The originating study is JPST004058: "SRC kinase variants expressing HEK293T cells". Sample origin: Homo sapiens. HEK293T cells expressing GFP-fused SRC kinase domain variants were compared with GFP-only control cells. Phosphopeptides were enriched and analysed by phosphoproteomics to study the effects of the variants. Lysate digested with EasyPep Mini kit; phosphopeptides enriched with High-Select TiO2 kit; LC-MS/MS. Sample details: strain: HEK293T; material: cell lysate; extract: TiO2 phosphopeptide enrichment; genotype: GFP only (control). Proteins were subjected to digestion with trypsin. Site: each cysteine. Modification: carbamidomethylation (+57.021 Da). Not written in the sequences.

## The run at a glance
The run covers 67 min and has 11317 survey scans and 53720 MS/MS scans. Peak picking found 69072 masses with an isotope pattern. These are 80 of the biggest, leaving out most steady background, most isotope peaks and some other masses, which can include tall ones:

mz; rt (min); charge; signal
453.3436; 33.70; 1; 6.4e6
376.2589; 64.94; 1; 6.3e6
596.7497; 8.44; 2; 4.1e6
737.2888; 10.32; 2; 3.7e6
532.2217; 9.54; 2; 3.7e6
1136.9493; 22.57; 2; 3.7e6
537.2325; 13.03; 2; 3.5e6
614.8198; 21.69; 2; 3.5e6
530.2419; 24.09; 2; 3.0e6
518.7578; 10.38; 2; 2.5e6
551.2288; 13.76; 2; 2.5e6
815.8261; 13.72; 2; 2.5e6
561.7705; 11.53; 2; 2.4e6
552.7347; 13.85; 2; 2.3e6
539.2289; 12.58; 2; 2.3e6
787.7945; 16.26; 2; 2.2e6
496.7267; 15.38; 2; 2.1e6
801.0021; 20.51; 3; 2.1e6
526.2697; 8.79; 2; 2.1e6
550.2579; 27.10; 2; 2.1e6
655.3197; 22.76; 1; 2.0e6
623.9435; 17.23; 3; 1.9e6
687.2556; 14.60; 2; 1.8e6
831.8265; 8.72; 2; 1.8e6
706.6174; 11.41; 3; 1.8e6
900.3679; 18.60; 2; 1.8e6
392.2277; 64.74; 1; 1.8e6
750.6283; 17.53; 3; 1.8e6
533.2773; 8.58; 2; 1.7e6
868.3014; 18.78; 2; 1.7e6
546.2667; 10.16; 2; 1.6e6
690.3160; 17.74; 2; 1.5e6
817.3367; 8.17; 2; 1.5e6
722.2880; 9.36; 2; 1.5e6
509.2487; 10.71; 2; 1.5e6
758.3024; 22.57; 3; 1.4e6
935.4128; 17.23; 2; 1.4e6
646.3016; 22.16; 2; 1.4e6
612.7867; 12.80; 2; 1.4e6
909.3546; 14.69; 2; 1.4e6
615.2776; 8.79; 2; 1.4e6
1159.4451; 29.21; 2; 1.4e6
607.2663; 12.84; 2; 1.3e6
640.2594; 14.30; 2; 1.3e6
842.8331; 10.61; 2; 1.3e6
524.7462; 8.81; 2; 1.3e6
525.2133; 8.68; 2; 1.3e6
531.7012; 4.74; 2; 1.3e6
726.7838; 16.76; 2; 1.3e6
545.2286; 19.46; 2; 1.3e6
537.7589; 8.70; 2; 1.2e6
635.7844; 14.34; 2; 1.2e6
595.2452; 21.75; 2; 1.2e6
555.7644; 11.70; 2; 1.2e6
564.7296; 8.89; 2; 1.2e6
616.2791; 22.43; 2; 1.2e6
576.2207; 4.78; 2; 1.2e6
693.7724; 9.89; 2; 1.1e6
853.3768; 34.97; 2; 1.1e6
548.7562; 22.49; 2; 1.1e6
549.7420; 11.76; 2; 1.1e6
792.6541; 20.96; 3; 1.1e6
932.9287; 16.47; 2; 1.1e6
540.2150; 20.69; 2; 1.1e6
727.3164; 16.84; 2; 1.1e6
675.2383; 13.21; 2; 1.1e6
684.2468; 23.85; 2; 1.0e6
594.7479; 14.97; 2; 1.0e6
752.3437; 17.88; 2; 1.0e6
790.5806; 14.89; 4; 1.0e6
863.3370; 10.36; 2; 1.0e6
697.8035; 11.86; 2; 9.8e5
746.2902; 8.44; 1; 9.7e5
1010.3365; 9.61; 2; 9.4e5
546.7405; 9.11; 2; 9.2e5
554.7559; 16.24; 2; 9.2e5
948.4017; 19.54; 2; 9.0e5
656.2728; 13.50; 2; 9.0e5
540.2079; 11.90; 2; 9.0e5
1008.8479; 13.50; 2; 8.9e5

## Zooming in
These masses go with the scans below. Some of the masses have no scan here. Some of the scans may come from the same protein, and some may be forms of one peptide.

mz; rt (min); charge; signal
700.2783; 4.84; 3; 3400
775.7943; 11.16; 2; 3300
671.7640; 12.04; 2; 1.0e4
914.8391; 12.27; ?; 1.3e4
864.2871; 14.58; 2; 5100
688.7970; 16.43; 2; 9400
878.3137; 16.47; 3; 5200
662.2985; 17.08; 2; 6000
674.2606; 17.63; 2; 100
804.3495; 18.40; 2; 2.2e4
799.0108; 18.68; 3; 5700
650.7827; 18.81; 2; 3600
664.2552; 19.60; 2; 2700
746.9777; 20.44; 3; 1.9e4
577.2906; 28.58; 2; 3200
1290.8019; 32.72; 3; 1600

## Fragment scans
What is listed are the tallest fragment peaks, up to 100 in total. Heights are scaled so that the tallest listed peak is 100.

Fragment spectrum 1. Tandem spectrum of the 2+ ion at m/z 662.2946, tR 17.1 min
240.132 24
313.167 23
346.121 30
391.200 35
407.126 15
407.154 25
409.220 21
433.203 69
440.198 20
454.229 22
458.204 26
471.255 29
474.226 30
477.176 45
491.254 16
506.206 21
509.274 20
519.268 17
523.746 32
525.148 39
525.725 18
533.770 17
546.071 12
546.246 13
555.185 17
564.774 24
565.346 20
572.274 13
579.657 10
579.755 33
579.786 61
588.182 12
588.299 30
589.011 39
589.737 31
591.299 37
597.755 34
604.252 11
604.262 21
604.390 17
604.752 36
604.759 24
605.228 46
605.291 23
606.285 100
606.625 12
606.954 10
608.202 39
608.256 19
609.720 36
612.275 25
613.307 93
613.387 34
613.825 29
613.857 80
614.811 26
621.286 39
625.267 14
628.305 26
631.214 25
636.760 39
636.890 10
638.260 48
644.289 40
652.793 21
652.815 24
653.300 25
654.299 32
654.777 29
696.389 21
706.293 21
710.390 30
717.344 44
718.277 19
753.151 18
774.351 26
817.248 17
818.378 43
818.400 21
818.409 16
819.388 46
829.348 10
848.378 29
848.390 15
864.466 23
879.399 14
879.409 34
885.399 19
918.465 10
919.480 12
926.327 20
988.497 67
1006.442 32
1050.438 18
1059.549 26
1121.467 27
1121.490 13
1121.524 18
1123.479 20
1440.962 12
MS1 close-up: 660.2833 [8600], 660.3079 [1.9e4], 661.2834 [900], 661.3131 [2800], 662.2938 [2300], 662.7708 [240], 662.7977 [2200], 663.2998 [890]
Sequences that fit:
  S[Phospho]PAAVTEPETNK, 99%
Marked peaks: 613.307: parent-H3PO4++ | 988.497: y9 | 717.344: y6 | 818.378: y7 | 474.226: y4-NH3 | 588.299: y5 | 1059.549: y10 | 653.300: parent-H2O++ | 506.206: b5 | 509.274: b6-H3PO4 | 718.277: b7-H2O | 491.254: y4 | 407.126: b4

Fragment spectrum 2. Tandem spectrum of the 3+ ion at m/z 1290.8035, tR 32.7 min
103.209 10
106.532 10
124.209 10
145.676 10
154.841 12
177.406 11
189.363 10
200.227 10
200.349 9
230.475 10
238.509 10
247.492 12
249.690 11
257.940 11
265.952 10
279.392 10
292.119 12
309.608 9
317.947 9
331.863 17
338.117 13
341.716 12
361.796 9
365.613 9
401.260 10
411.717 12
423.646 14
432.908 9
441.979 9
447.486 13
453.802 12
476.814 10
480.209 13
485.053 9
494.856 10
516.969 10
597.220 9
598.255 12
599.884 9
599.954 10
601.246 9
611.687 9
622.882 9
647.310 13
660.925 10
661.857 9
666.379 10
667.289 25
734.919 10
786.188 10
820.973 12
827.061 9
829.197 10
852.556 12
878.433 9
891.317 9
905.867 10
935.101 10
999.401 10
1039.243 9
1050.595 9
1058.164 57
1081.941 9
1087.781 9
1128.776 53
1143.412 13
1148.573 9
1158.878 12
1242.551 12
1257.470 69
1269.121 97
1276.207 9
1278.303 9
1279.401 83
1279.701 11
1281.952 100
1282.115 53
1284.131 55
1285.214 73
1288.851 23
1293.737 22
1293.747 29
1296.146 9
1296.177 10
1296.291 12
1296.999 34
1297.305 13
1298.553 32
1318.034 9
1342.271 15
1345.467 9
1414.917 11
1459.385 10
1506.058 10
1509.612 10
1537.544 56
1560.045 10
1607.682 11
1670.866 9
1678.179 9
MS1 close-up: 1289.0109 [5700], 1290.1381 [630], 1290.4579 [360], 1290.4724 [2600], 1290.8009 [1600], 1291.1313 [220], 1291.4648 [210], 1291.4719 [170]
Sequences that fit: unknown

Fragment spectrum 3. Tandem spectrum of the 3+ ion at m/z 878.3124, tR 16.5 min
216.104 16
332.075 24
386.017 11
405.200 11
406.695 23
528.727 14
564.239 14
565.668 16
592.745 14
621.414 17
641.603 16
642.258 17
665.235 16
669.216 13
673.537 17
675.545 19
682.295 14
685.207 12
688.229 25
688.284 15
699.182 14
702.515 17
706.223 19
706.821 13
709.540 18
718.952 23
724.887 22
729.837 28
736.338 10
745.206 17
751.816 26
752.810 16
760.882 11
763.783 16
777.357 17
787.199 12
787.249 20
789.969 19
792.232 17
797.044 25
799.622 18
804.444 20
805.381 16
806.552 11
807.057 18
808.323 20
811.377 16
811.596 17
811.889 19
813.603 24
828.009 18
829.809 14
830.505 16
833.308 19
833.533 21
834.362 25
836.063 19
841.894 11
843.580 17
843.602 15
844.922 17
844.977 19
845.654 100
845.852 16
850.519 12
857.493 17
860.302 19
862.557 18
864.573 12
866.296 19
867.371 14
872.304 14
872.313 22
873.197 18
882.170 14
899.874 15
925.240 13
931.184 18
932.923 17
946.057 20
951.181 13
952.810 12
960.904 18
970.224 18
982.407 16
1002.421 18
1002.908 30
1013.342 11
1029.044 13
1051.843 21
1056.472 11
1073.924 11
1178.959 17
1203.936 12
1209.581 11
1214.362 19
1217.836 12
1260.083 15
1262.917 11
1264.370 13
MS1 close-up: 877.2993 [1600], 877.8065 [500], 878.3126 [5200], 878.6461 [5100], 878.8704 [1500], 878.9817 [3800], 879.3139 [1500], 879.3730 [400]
Sequences that fit: no peptide assigned

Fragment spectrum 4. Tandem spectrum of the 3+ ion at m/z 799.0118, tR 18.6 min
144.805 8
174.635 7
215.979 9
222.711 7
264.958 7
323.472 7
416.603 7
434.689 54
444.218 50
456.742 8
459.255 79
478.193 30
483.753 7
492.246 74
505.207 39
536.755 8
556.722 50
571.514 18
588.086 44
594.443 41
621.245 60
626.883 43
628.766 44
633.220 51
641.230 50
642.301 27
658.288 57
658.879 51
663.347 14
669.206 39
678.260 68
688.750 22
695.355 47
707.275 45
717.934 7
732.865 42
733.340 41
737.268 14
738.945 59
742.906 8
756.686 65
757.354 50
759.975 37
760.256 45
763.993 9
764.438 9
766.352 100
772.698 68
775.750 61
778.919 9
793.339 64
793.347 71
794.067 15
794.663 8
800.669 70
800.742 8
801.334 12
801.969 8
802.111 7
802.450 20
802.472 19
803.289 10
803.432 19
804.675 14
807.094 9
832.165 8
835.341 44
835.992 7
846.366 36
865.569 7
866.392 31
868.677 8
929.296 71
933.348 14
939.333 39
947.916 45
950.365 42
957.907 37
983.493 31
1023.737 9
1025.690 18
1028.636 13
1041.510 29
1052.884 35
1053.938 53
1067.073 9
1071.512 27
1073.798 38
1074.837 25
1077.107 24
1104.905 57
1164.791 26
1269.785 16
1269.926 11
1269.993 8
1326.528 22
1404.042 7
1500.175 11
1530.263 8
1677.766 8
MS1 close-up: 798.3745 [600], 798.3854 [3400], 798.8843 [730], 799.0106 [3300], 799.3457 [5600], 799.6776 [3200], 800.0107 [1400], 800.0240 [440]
Sequences that fit:
  RTEARSS[Phospho]DEENGPPSSPDLDR, 45%
  RT[Phospho]EARSSDEENGPPSSPDLDR, 25%
  RTEARS[Phospho]SDEENGPPSSPDLDR, 20%
Too few site-determining ions to place the modification firmly.
Marked peaks, assuming the first: 766.352: parent-H3PO4+++ | 492.246: y9++ | 678.260: b11++ | 793.339: parent-NH3+++ | 621.245: b10++ | 434.689: b7++ | 556.722: b9++ | 947.916: b18-H3PO4++ | 983.493: y9 | 642.301: y12++

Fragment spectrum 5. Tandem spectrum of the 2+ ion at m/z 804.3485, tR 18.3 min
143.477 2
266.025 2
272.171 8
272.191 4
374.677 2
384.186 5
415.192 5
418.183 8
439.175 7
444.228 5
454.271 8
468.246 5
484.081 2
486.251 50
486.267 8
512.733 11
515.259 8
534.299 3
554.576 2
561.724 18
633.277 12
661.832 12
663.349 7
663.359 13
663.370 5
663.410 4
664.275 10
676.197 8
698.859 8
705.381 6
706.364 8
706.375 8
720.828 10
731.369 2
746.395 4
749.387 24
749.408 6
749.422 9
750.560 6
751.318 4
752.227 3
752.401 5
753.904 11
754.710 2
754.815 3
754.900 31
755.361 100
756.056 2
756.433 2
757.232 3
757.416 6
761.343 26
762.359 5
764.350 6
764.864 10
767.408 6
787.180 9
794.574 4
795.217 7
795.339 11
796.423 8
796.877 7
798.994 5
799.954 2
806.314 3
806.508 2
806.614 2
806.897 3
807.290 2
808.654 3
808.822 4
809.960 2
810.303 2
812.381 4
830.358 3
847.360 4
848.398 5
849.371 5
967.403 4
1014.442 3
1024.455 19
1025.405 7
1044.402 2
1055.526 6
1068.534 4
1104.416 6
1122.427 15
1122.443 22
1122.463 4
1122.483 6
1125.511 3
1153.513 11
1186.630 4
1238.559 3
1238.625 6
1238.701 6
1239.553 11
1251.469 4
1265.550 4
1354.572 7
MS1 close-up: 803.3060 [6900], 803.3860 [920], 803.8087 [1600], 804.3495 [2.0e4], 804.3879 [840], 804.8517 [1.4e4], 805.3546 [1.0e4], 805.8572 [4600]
Sequences that fit:
  VKEEPPS[Phospho]PPQS[Phospho]PR, 99%
Marked peaks: 755.361: parent-H3PO4++ | 486.251: b4 | 761.343: y6 | 749.387: b7-H3PO4 | 1122.443: y9 | 1024.455: b9-NH3 | 561.724: y9++ | 663.359: y6-H3PO4 | 795.339: parent-H2O++ | 1153.513: y10-H3PO4 | 512.733: b9-NH3++ | 664.275: y5 | 272.171: y2 | 439.175: y3 | 1025.405: y8 | 1104.416: y9-H2O | 468.246: b4-H2O | 1251.469: y10 | 847.360: b7 | 830.358: y7-H3PO4 | 1238.559: b11-H3PO4 | 754.815: y12++

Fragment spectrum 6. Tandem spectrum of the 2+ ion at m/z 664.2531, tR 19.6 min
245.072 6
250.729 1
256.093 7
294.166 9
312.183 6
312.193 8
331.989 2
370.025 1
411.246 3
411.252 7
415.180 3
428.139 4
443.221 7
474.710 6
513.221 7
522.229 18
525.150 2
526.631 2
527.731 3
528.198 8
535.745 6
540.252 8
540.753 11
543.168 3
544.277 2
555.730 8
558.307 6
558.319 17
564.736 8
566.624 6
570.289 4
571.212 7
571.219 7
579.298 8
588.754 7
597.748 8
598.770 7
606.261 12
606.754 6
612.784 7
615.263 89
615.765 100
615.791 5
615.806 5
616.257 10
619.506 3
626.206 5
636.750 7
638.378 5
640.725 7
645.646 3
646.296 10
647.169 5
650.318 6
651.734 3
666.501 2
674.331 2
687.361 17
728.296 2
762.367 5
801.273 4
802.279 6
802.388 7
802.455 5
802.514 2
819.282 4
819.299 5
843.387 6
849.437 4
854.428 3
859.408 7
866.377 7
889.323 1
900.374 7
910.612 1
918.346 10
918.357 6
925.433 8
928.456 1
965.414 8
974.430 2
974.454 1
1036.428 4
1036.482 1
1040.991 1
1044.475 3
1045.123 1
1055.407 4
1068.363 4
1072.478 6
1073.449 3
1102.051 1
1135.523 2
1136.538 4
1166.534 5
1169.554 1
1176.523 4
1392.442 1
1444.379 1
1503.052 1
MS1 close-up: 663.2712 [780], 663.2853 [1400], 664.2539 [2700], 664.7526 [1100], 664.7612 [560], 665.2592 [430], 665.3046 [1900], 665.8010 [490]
Sequences that fit:
  GES[Phospho]DGDEFVHR, 99%
Marked peaks: 615.765: parent-H3PO4++ 13C | 615.263: parent-H3PO4++ | 522.229: y9-H3PO4++ | 687.361: y5 | 558.319: y4 | 918.346: b9-H3PO4 | 294.166: y2-H2O | 528.198: b10-H3PO4++ | 859.408: y7 | 256.093: b3-H3PO4 | 571.219: y9++ | 802.388: y6 | 312.183: y2 | 1055.407: b10-H3PO4 | 428.139: b5-H3PO4 | 819.282: b8-H3PO4 | 543.168: b6-H3PO4 | 411.246: y3 | 974.430: y8

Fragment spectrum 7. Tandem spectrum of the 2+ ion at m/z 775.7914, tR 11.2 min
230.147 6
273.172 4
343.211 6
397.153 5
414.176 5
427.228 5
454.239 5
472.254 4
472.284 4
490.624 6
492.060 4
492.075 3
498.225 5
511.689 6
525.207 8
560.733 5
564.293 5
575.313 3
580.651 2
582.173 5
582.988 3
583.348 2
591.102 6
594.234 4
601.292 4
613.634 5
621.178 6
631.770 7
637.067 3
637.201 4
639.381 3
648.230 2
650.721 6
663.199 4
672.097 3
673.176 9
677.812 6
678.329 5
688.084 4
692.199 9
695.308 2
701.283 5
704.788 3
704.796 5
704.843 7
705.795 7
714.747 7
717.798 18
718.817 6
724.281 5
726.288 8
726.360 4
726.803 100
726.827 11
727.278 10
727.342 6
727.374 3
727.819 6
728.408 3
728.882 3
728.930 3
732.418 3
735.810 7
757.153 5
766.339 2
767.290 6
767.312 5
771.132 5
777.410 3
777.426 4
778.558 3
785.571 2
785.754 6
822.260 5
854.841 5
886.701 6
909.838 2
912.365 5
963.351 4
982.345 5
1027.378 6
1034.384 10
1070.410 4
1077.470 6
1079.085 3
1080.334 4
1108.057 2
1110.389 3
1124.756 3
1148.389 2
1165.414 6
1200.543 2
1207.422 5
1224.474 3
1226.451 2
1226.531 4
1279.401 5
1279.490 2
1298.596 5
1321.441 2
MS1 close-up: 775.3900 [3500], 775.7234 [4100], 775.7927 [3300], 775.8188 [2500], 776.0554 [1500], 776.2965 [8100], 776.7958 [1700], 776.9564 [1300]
Sequences that fit:
  KTS[Phospho]QS[Phospho]EEEEAPR, 85%
  KT[Phospho]SQS[Phospho]EEEEAPR, 10%
Too few site-determining ions to place the modification firmly.
Marked peaks, assuming the first: 726.803: parent-H3PO4++ | 692.199: b5 | 525.207: b4 | 343.211: y3 | 767.290: parent-NH3++ | 230.147: b2 | 454.239: y4-H2O | 1279.401: b10 | 427.228: b4-H3PO4 | 397.153: b3 | 594.234: b5-H3PO4 | 472.254: y4 | 601.292: y5 | 1110.389: b9-H3PO4 | 1321.441: y10

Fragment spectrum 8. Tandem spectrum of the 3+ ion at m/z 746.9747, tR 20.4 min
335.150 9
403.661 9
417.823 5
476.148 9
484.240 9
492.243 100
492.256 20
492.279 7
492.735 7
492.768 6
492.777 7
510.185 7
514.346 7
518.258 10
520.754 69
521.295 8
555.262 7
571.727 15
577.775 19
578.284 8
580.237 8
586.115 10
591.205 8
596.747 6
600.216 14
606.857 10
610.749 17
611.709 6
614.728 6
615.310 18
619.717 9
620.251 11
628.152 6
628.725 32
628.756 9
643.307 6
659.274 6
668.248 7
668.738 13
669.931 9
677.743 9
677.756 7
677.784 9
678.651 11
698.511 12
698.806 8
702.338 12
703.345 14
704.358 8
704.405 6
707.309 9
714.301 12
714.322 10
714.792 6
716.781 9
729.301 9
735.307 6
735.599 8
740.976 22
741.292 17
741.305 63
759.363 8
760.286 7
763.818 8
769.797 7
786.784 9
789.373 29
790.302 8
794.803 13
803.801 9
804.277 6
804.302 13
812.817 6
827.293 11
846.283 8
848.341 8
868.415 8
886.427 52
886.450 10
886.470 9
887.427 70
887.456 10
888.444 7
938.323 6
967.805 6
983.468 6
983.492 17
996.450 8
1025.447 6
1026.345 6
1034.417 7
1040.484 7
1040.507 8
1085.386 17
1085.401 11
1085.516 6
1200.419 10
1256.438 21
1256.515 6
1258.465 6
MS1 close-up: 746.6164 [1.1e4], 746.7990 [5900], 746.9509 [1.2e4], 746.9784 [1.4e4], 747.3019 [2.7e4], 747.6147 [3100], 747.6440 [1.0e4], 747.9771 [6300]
Sequences that fit:
  TEARS[Phospho]SDEENGPPSSPDLDR, 40%
  TEARSS[Phospho]DEENGPPSSPDLDR, 30%
  T[Phospho]EARSSDEENGPPSSPDLDR, 20%
Too few site-determining ions to place the modification firmly.
Marked peaks, assuming the first: 492.243: y9++ | 520.754: y10++ | 741.305: parent-NH3+++ | 886.427: y8 | 628.725: b11++ | 789.373: y7 | 740.976: parent-H2O+++ | 1256.438: b11 | 577.775: y11++ | 615.310: y5 | 1085.386: b9 | 600.216: b10++ | 804.302: b15-NH3++ | 668.738: b12-NH3++ | 702.338: y6 | 827.293: b7 | 518.258: y4 | 714.322: parent-H3PO4+++ | 716.781: b13-H2O++ | 619.717: b11-H2O++ | 803.801: b15-H2O++ | 1040.507: y10 | 763.818: b15-H3PO4++ | 868.415: y8-H2O | 591.205: b10-H2O++ | 760.286: b14-H2O++ | 668.248: b12-H2O++ | 983.468: y9 | 938.323: b8-H2O | 812.817: b15++

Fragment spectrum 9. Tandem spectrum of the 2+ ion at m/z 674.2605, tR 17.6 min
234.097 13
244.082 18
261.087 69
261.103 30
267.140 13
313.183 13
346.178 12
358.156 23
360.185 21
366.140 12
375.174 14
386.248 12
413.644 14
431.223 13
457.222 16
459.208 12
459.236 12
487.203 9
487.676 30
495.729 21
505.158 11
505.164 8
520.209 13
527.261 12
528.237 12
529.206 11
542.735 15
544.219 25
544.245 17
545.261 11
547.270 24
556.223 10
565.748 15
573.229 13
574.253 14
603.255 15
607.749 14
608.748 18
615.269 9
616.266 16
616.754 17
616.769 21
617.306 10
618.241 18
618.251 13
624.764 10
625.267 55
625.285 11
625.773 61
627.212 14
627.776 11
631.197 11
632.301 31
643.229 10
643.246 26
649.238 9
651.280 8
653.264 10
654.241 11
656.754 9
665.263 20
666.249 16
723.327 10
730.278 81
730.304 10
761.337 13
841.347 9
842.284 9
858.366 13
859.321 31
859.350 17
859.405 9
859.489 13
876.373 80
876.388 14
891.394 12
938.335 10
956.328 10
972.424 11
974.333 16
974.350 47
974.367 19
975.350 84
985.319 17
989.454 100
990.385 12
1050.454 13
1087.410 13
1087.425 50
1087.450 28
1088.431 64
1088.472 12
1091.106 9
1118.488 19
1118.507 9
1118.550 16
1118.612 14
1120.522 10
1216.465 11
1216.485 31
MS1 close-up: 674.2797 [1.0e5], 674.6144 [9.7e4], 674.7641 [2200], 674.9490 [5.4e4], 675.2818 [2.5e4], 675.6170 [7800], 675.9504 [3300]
Sequences that fit:
  MEIDESNAGSS[Phospho]K, 50%
  MEIDESNAGS[Phospho]SK, 45%
Too few site-determining ions to place the modification firmly.
Marked peaks, assuming the first: 989.454: y10-H3PO4 | 730.278: y7 | 876.373: y9-H3PO4 | 261.087: b2 | 1088.431: y10 13C | 625.773: parent-H3PO4++ 13C | 625.267: parent-H3PO4++ | 1087.425: y10 | 974.350: y9 | 632.301: y7-H3PO4 | 859.321: y8 | 487.676: y9++ | 643.246: y6 | 544.219: y10++ | 360.185: y4-H3PO4 | 665.263: parent-H2O++ | 1118.488: y11-H3PO4 | 618.241: b5 | 608.748: y11++ | 761.337: y8-H3PO4 | 431.223: y5-H3PO4 | 346.178: a3 | 1216.465: y11 | 529.206: y5 | 545.261: y6-H3PO4 | 956.328: y9-H2O | 487.203: internal EIDE | 842.284: y8-NH3

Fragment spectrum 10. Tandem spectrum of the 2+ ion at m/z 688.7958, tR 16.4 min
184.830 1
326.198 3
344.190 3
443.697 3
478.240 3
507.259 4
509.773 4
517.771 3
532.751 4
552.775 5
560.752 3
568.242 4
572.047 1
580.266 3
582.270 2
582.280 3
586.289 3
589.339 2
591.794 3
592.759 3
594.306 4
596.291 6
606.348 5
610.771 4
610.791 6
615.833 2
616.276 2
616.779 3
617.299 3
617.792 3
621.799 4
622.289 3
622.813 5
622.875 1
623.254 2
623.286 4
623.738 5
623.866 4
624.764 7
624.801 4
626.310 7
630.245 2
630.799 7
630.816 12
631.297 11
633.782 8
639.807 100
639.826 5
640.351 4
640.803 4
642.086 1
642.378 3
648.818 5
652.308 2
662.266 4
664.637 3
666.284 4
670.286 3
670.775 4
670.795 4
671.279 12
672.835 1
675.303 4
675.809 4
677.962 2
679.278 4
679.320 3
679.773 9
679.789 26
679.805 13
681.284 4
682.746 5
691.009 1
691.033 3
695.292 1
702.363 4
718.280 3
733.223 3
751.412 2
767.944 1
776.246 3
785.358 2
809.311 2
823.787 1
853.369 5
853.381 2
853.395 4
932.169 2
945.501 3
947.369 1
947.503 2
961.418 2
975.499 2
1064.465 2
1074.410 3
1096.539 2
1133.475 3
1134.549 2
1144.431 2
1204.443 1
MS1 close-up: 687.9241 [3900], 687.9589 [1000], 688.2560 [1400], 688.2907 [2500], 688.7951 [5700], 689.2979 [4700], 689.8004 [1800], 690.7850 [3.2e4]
Sequences that fit: no peptide assigned

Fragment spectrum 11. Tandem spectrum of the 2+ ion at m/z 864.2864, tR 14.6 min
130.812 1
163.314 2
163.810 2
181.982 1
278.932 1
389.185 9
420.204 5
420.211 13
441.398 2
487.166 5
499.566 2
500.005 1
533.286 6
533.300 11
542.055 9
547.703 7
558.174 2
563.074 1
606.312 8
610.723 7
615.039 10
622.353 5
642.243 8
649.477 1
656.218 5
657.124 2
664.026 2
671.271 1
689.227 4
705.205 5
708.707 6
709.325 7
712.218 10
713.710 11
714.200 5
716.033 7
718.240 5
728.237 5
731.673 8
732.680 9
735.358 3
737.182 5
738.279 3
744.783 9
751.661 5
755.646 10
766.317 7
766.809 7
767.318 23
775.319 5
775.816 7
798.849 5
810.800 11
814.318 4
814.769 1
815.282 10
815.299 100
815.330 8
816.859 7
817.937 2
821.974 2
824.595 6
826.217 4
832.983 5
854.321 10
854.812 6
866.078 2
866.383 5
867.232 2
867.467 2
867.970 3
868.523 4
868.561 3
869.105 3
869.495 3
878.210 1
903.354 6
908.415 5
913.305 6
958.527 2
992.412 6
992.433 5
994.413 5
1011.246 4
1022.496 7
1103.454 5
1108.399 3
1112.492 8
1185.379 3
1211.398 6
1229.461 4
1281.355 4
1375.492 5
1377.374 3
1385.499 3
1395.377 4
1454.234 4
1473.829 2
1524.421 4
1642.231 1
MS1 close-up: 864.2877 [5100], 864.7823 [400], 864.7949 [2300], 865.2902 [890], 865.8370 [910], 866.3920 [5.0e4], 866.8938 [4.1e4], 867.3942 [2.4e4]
Sequences that fit:
  RYS[Phospho]GS[Phospho]DS[Phospho]DSISEGK, 15%
  RY[Phospho]SGS[Phospho]DS[Phospho]DSISEGK, 15%
  RYS[Phospho]GS[Phospho]DSDS[Phospho]ISEGK, 5%
  RY[Phospho]SGS[Phospho]DSDS[Phospho]ISEGK, 5%
Too few site-determining ions to place the modification firmly.
Marked peaks, assuming the first: 815.299: parent-H3PO4++ | 420.211: y4 | 389.185: b3-H3PO4 | 533.286: y5 | 487.166: b3 | 728.237: b6-H3PO4 | 826.217: b6 | 1524.421: b12 | 1395.377: b11 | 1377.374: b11-H2O | 735.358: y7

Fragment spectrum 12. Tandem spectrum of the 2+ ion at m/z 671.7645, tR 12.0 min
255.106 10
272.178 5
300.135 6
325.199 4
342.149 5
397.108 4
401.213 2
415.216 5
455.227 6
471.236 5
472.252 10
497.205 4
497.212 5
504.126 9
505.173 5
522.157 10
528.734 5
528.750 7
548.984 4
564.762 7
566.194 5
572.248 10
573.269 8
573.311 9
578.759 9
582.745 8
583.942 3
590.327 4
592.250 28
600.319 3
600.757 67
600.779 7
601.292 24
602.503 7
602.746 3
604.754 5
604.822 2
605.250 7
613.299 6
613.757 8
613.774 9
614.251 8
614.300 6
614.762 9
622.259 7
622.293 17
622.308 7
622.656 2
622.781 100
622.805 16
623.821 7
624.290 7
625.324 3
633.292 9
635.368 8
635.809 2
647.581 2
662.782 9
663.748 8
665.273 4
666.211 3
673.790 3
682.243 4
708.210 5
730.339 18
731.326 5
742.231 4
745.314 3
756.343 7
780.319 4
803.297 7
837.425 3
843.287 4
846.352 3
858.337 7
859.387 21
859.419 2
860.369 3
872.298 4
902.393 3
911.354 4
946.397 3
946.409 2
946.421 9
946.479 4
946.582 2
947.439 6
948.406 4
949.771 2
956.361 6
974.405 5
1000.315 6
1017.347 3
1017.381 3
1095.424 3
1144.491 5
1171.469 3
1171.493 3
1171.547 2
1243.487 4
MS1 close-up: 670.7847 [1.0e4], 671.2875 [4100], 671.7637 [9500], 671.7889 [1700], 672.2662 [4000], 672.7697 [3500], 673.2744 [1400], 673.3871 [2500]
Sequences that fit:
  TS[Phospho]QSEEEEAPR, 60%
  TSQS[Phospho]EEEEAPR, 30%
  T[Phospho]SQSEEEEAPR, 5%
Too few site-determining ions to place the modification firmly.
Marked peaks, assuming the first: 622.781: parent-H3PO4++ | 601.292: y5 | 859.387: y7 | 730.339: y6 | 472.252: y4 | 572.248: y10-H3PO4++ | 1000.315: b8 | 455.227: y4-NH3 | 528.734: y9-H2O++ | 325.199: y3-H2O | 397.108: b3 | 742.231: b6 | 946.409: y8

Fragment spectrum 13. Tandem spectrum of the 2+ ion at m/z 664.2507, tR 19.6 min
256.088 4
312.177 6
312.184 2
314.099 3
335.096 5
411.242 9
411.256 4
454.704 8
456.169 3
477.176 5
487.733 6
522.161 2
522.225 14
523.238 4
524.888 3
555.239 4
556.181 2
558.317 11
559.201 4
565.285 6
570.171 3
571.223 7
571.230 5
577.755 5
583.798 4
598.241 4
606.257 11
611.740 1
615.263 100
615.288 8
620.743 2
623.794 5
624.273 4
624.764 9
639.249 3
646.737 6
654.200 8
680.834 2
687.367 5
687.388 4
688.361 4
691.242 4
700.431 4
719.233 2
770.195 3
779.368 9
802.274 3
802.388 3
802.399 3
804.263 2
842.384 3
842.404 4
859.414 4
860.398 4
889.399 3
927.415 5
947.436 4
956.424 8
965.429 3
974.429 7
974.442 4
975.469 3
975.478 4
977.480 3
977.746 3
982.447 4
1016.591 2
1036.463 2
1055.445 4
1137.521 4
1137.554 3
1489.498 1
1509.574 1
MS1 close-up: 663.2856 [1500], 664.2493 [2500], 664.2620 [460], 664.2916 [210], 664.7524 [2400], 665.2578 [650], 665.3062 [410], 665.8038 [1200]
The same precursor as scan 6 and at about the same time. The peaks in common include that scan's y2, y3, y4, y5, y6, y7, y8 and y9++.
Sequences that fit:
  GES[Phospho]DGDEFVHR, 99%
Marked peaks: 615.263: parent-H3PO4++ | 522.225: y9-H3PO4++ | 558.317: y4 | 411.242: y3 | 956.424: y8-H2O | 974.429: y8 | 571.223: y9++ | 312.177: y2 | 687.367: y5 | 859.414: y7 | 256.088: b3-H3PO4 | 802.388: y6 | 770.195: b7 | 842.384: y7-NH3

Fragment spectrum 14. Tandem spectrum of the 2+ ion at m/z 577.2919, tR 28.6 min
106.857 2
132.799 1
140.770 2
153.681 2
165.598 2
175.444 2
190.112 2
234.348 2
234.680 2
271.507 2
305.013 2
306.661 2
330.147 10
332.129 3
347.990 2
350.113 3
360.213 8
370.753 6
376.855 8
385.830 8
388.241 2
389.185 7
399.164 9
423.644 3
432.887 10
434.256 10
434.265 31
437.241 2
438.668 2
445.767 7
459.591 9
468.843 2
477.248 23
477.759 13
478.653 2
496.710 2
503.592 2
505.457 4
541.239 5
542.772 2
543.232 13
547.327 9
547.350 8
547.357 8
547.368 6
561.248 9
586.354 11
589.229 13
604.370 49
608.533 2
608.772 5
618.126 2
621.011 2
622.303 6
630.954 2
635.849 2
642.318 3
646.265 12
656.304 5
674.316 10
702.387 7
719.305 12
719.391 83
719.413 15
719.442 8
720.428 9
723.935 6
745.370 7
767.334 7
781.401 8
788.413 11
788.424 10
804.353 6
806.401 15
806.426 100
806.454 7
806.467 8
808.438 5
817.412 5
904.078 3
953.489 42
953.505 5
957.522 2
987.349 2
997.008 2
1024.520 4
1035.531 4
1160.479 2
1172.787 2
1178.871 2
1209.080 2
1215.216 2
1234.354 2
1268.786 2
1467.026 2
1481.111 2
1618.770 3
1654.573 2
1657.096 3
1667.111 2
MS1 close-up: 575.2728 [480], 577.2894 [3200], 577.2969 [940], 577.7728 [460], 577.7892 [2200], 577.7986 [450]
Sequences that fit:
  EAFSDGITSVK, 99%
Marked peaks: 806.426: y8 | 719.391: y7 | 604.370: y6 | 953.489: y9 | 434.265: y4 | 477.248: y9++ | 589.229: b6-H2O | 586.354: y6-H2O | 788.413: y8-H2O | 330.147: b3-H2O | 547.350: y5 | 1024.520: y10

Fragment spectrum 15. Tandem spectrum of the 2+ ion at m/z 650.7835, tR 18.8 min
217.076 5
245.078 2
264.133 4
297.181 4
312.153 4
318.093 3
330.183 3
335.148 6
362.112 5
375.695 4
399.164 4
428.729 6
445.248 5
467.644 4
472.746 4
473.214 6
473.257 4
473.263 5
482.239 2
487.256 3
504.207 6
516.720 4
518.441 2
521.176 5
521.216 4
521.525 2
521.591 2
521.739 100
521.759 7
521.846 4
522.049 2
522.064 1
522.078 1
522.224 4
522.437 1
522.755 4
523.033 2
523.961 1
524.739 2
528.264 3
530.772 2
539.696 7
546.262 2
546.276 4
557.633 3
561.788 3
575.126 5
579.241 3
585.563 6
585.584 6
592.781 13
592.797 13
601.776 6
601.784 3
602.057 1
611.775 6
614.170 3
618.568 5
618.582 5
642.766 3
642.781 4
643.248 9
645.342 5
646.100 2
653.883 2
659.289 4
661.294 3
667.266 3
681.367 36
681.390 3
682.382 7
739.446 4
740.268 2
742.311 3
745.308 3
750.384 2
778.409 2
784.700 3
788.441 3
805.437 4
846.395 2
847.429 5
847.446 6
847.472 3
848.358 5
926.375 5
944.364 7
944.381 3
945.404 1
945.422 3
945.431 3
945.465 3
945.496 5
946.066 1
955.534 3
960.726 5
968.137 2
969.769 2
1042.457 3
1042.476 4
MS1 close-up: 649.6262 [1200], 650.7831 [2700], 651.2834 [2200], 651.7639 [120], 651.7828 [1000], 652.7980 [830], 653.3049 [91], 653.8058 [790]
Sequences that fit:
  EEPPS[Phospho]PPQSPR, 99%
Marked peaks: 521.739: y9++ | 681.367: y6 | 847.446: y8-H3PO4 | 473.214: y8++ | 362.112: internal PPS[Phospho] | 848.358: y7 | 375.695: y7-H3PO4++ | 1042.476: y9 | 472.746: y9-H3PO4++ | 522.224: b5-H3PO4 | 601.784: parent-H3PO4++ | 487.256: y4 | 945.422: y8 | 750.384: y7-H3PO4

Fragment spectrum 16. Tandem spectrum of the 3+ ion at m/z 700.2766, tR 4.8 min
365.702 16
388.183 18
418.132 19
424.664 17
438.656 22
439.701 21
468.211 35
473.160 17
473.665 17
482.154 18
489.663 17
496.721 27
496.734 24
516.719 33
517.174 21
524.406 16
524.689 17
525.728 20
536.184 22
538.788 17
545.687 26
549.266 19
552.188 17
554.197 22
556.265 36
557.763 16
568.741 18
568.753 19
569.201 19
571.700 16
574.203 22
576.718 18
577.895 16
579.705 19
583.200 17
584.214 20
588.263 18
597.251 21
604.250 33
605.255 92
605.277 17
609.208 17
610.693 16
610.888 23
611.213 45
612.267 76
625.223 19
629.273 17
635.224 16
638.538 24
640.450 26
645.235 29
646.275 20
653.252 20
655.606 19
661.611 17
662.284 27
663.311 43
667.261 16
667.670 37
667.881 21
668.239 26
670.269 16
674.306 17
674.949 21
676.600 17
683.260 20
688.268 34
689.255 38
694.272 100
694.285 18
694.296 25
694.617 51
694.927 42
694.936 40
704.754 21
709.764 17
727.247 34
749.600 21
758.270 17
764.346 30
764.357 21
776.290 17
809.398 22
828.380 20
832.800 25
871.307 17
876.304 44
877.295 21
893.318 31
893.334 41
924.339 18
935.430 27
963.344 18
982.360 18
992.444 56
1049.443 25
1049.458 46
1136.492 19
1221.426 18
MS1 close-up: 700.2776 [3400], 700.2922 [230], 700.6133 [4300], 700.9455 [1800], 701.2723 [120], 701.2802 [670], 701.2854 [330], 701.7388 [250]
Sequences that fit:
  KMSGGS[Phospho]TM[Oxidation]SSGGGNTNNSNSK, 40%
  KMS[Phospho]GGSTM[Oxidation]SSGGGNTNNSNSK, 35%
  KM[Oxidation]SGGST[Phospho]MSSGGGNTNNSNSK, 15%
  KMSGGST[Phospho]M[Oxidation]SSGGGNTNNSNSK, 5%
Too few site-determining ions to place the modification firmly.
Marked peaks, assuming the first: 694.272: parent-H2O+++ | 612.267: y13++ | 992.444: y10 | 1049.458: y11 | 611.213: b13++ | 876.304: b8 | 663.311: y6 | 468.211: y9++ | 516.719: y11-NH3++ | 935.430: y9 | 496.721: y10++ | 545.687: b11-NH3++ | 668.239: b14++ | 832.800: b17++ | 574.203: b12-NH3++ | 554.197: b11++ | 438.656: b8++ | 764.357: y7 | 439.701: y8++ | 517.174: b10-NH3++ | 646.275: y6-NH3 | 1136.492: y12 | 568.753: y12++ | 549.266: y5 | 924.339: b19-H2O++ | 1221.426: b13 | 963.344: b9 | 473.160: b9-H2O++ | 473.665: b9-NH3++ | 709.764: b15-H2O++

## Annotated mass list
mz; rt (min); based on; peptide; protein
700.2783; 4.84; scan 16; KMSGGS[Phospho]TM[Oxidation]SSGGGNTNNSNSK (site uncertain); LDB1
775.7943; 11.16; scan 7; KTS[Phospho]QS[Phospho]EEEEAPR (site uncertain); MICAL3
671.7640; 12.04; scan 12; TS[Phospho]QSEEEEAPR (site uncertain); MICAL3
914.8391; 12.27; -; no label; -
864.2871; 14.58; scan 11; RYS[Phospho]GS[Phospho]DS[Phospho]DSISEGK (only a guess); CHD1, if the peptide is right
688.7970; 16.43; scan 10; no label; -
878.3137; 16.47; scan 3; no label; -
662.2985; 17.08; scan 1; S[Phospho]PAAVTEPETNK; KATNA1
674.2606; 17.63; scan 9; MEIDESNAGSS[Phospho]K (site uncertain); ZHX1
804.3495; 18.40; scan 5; VKEEPPS[Phospho]PPQS[Phospho]PR; HSF1
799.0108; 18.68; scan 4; RTEARSS[Phospho]DEENGPPSSPDLDR (site uncertain); AKT1S1
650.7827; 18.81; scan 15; EEPPS[Phospho]PPQSPR; HSF1
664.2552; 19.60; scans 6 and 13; GES[Phospho]DGDEFVHR; WBP11
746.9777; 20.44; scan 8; TEARS[Phospho]SDEENGPPSSPDLDR (site uncertain); AKT1S1
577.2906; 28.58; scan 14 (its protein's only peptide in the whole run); EAFSDGITSVK; ASNS (rests on one peptide)
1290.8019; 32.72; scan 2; no label; -

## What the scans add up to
- Scans 4 and 8: 2 peptides of Proline-rich AKT1 substrate 1 (AKT1S1, Q96B36). These scans cover residues 197-217 of its 256 residues.
- Scans 5 and 15: 2 peptides of Heat shock factor protein 1 (HSF1, Q00613). These scans cover residues 297-309 of its 529 residues.
- Scans 7 and 12: 2 peptides of [F-actin]-monooxygenase MICAL3 (MICAL3, Q7RTP6). These scans cover residues 683-694 of its 2002 residues.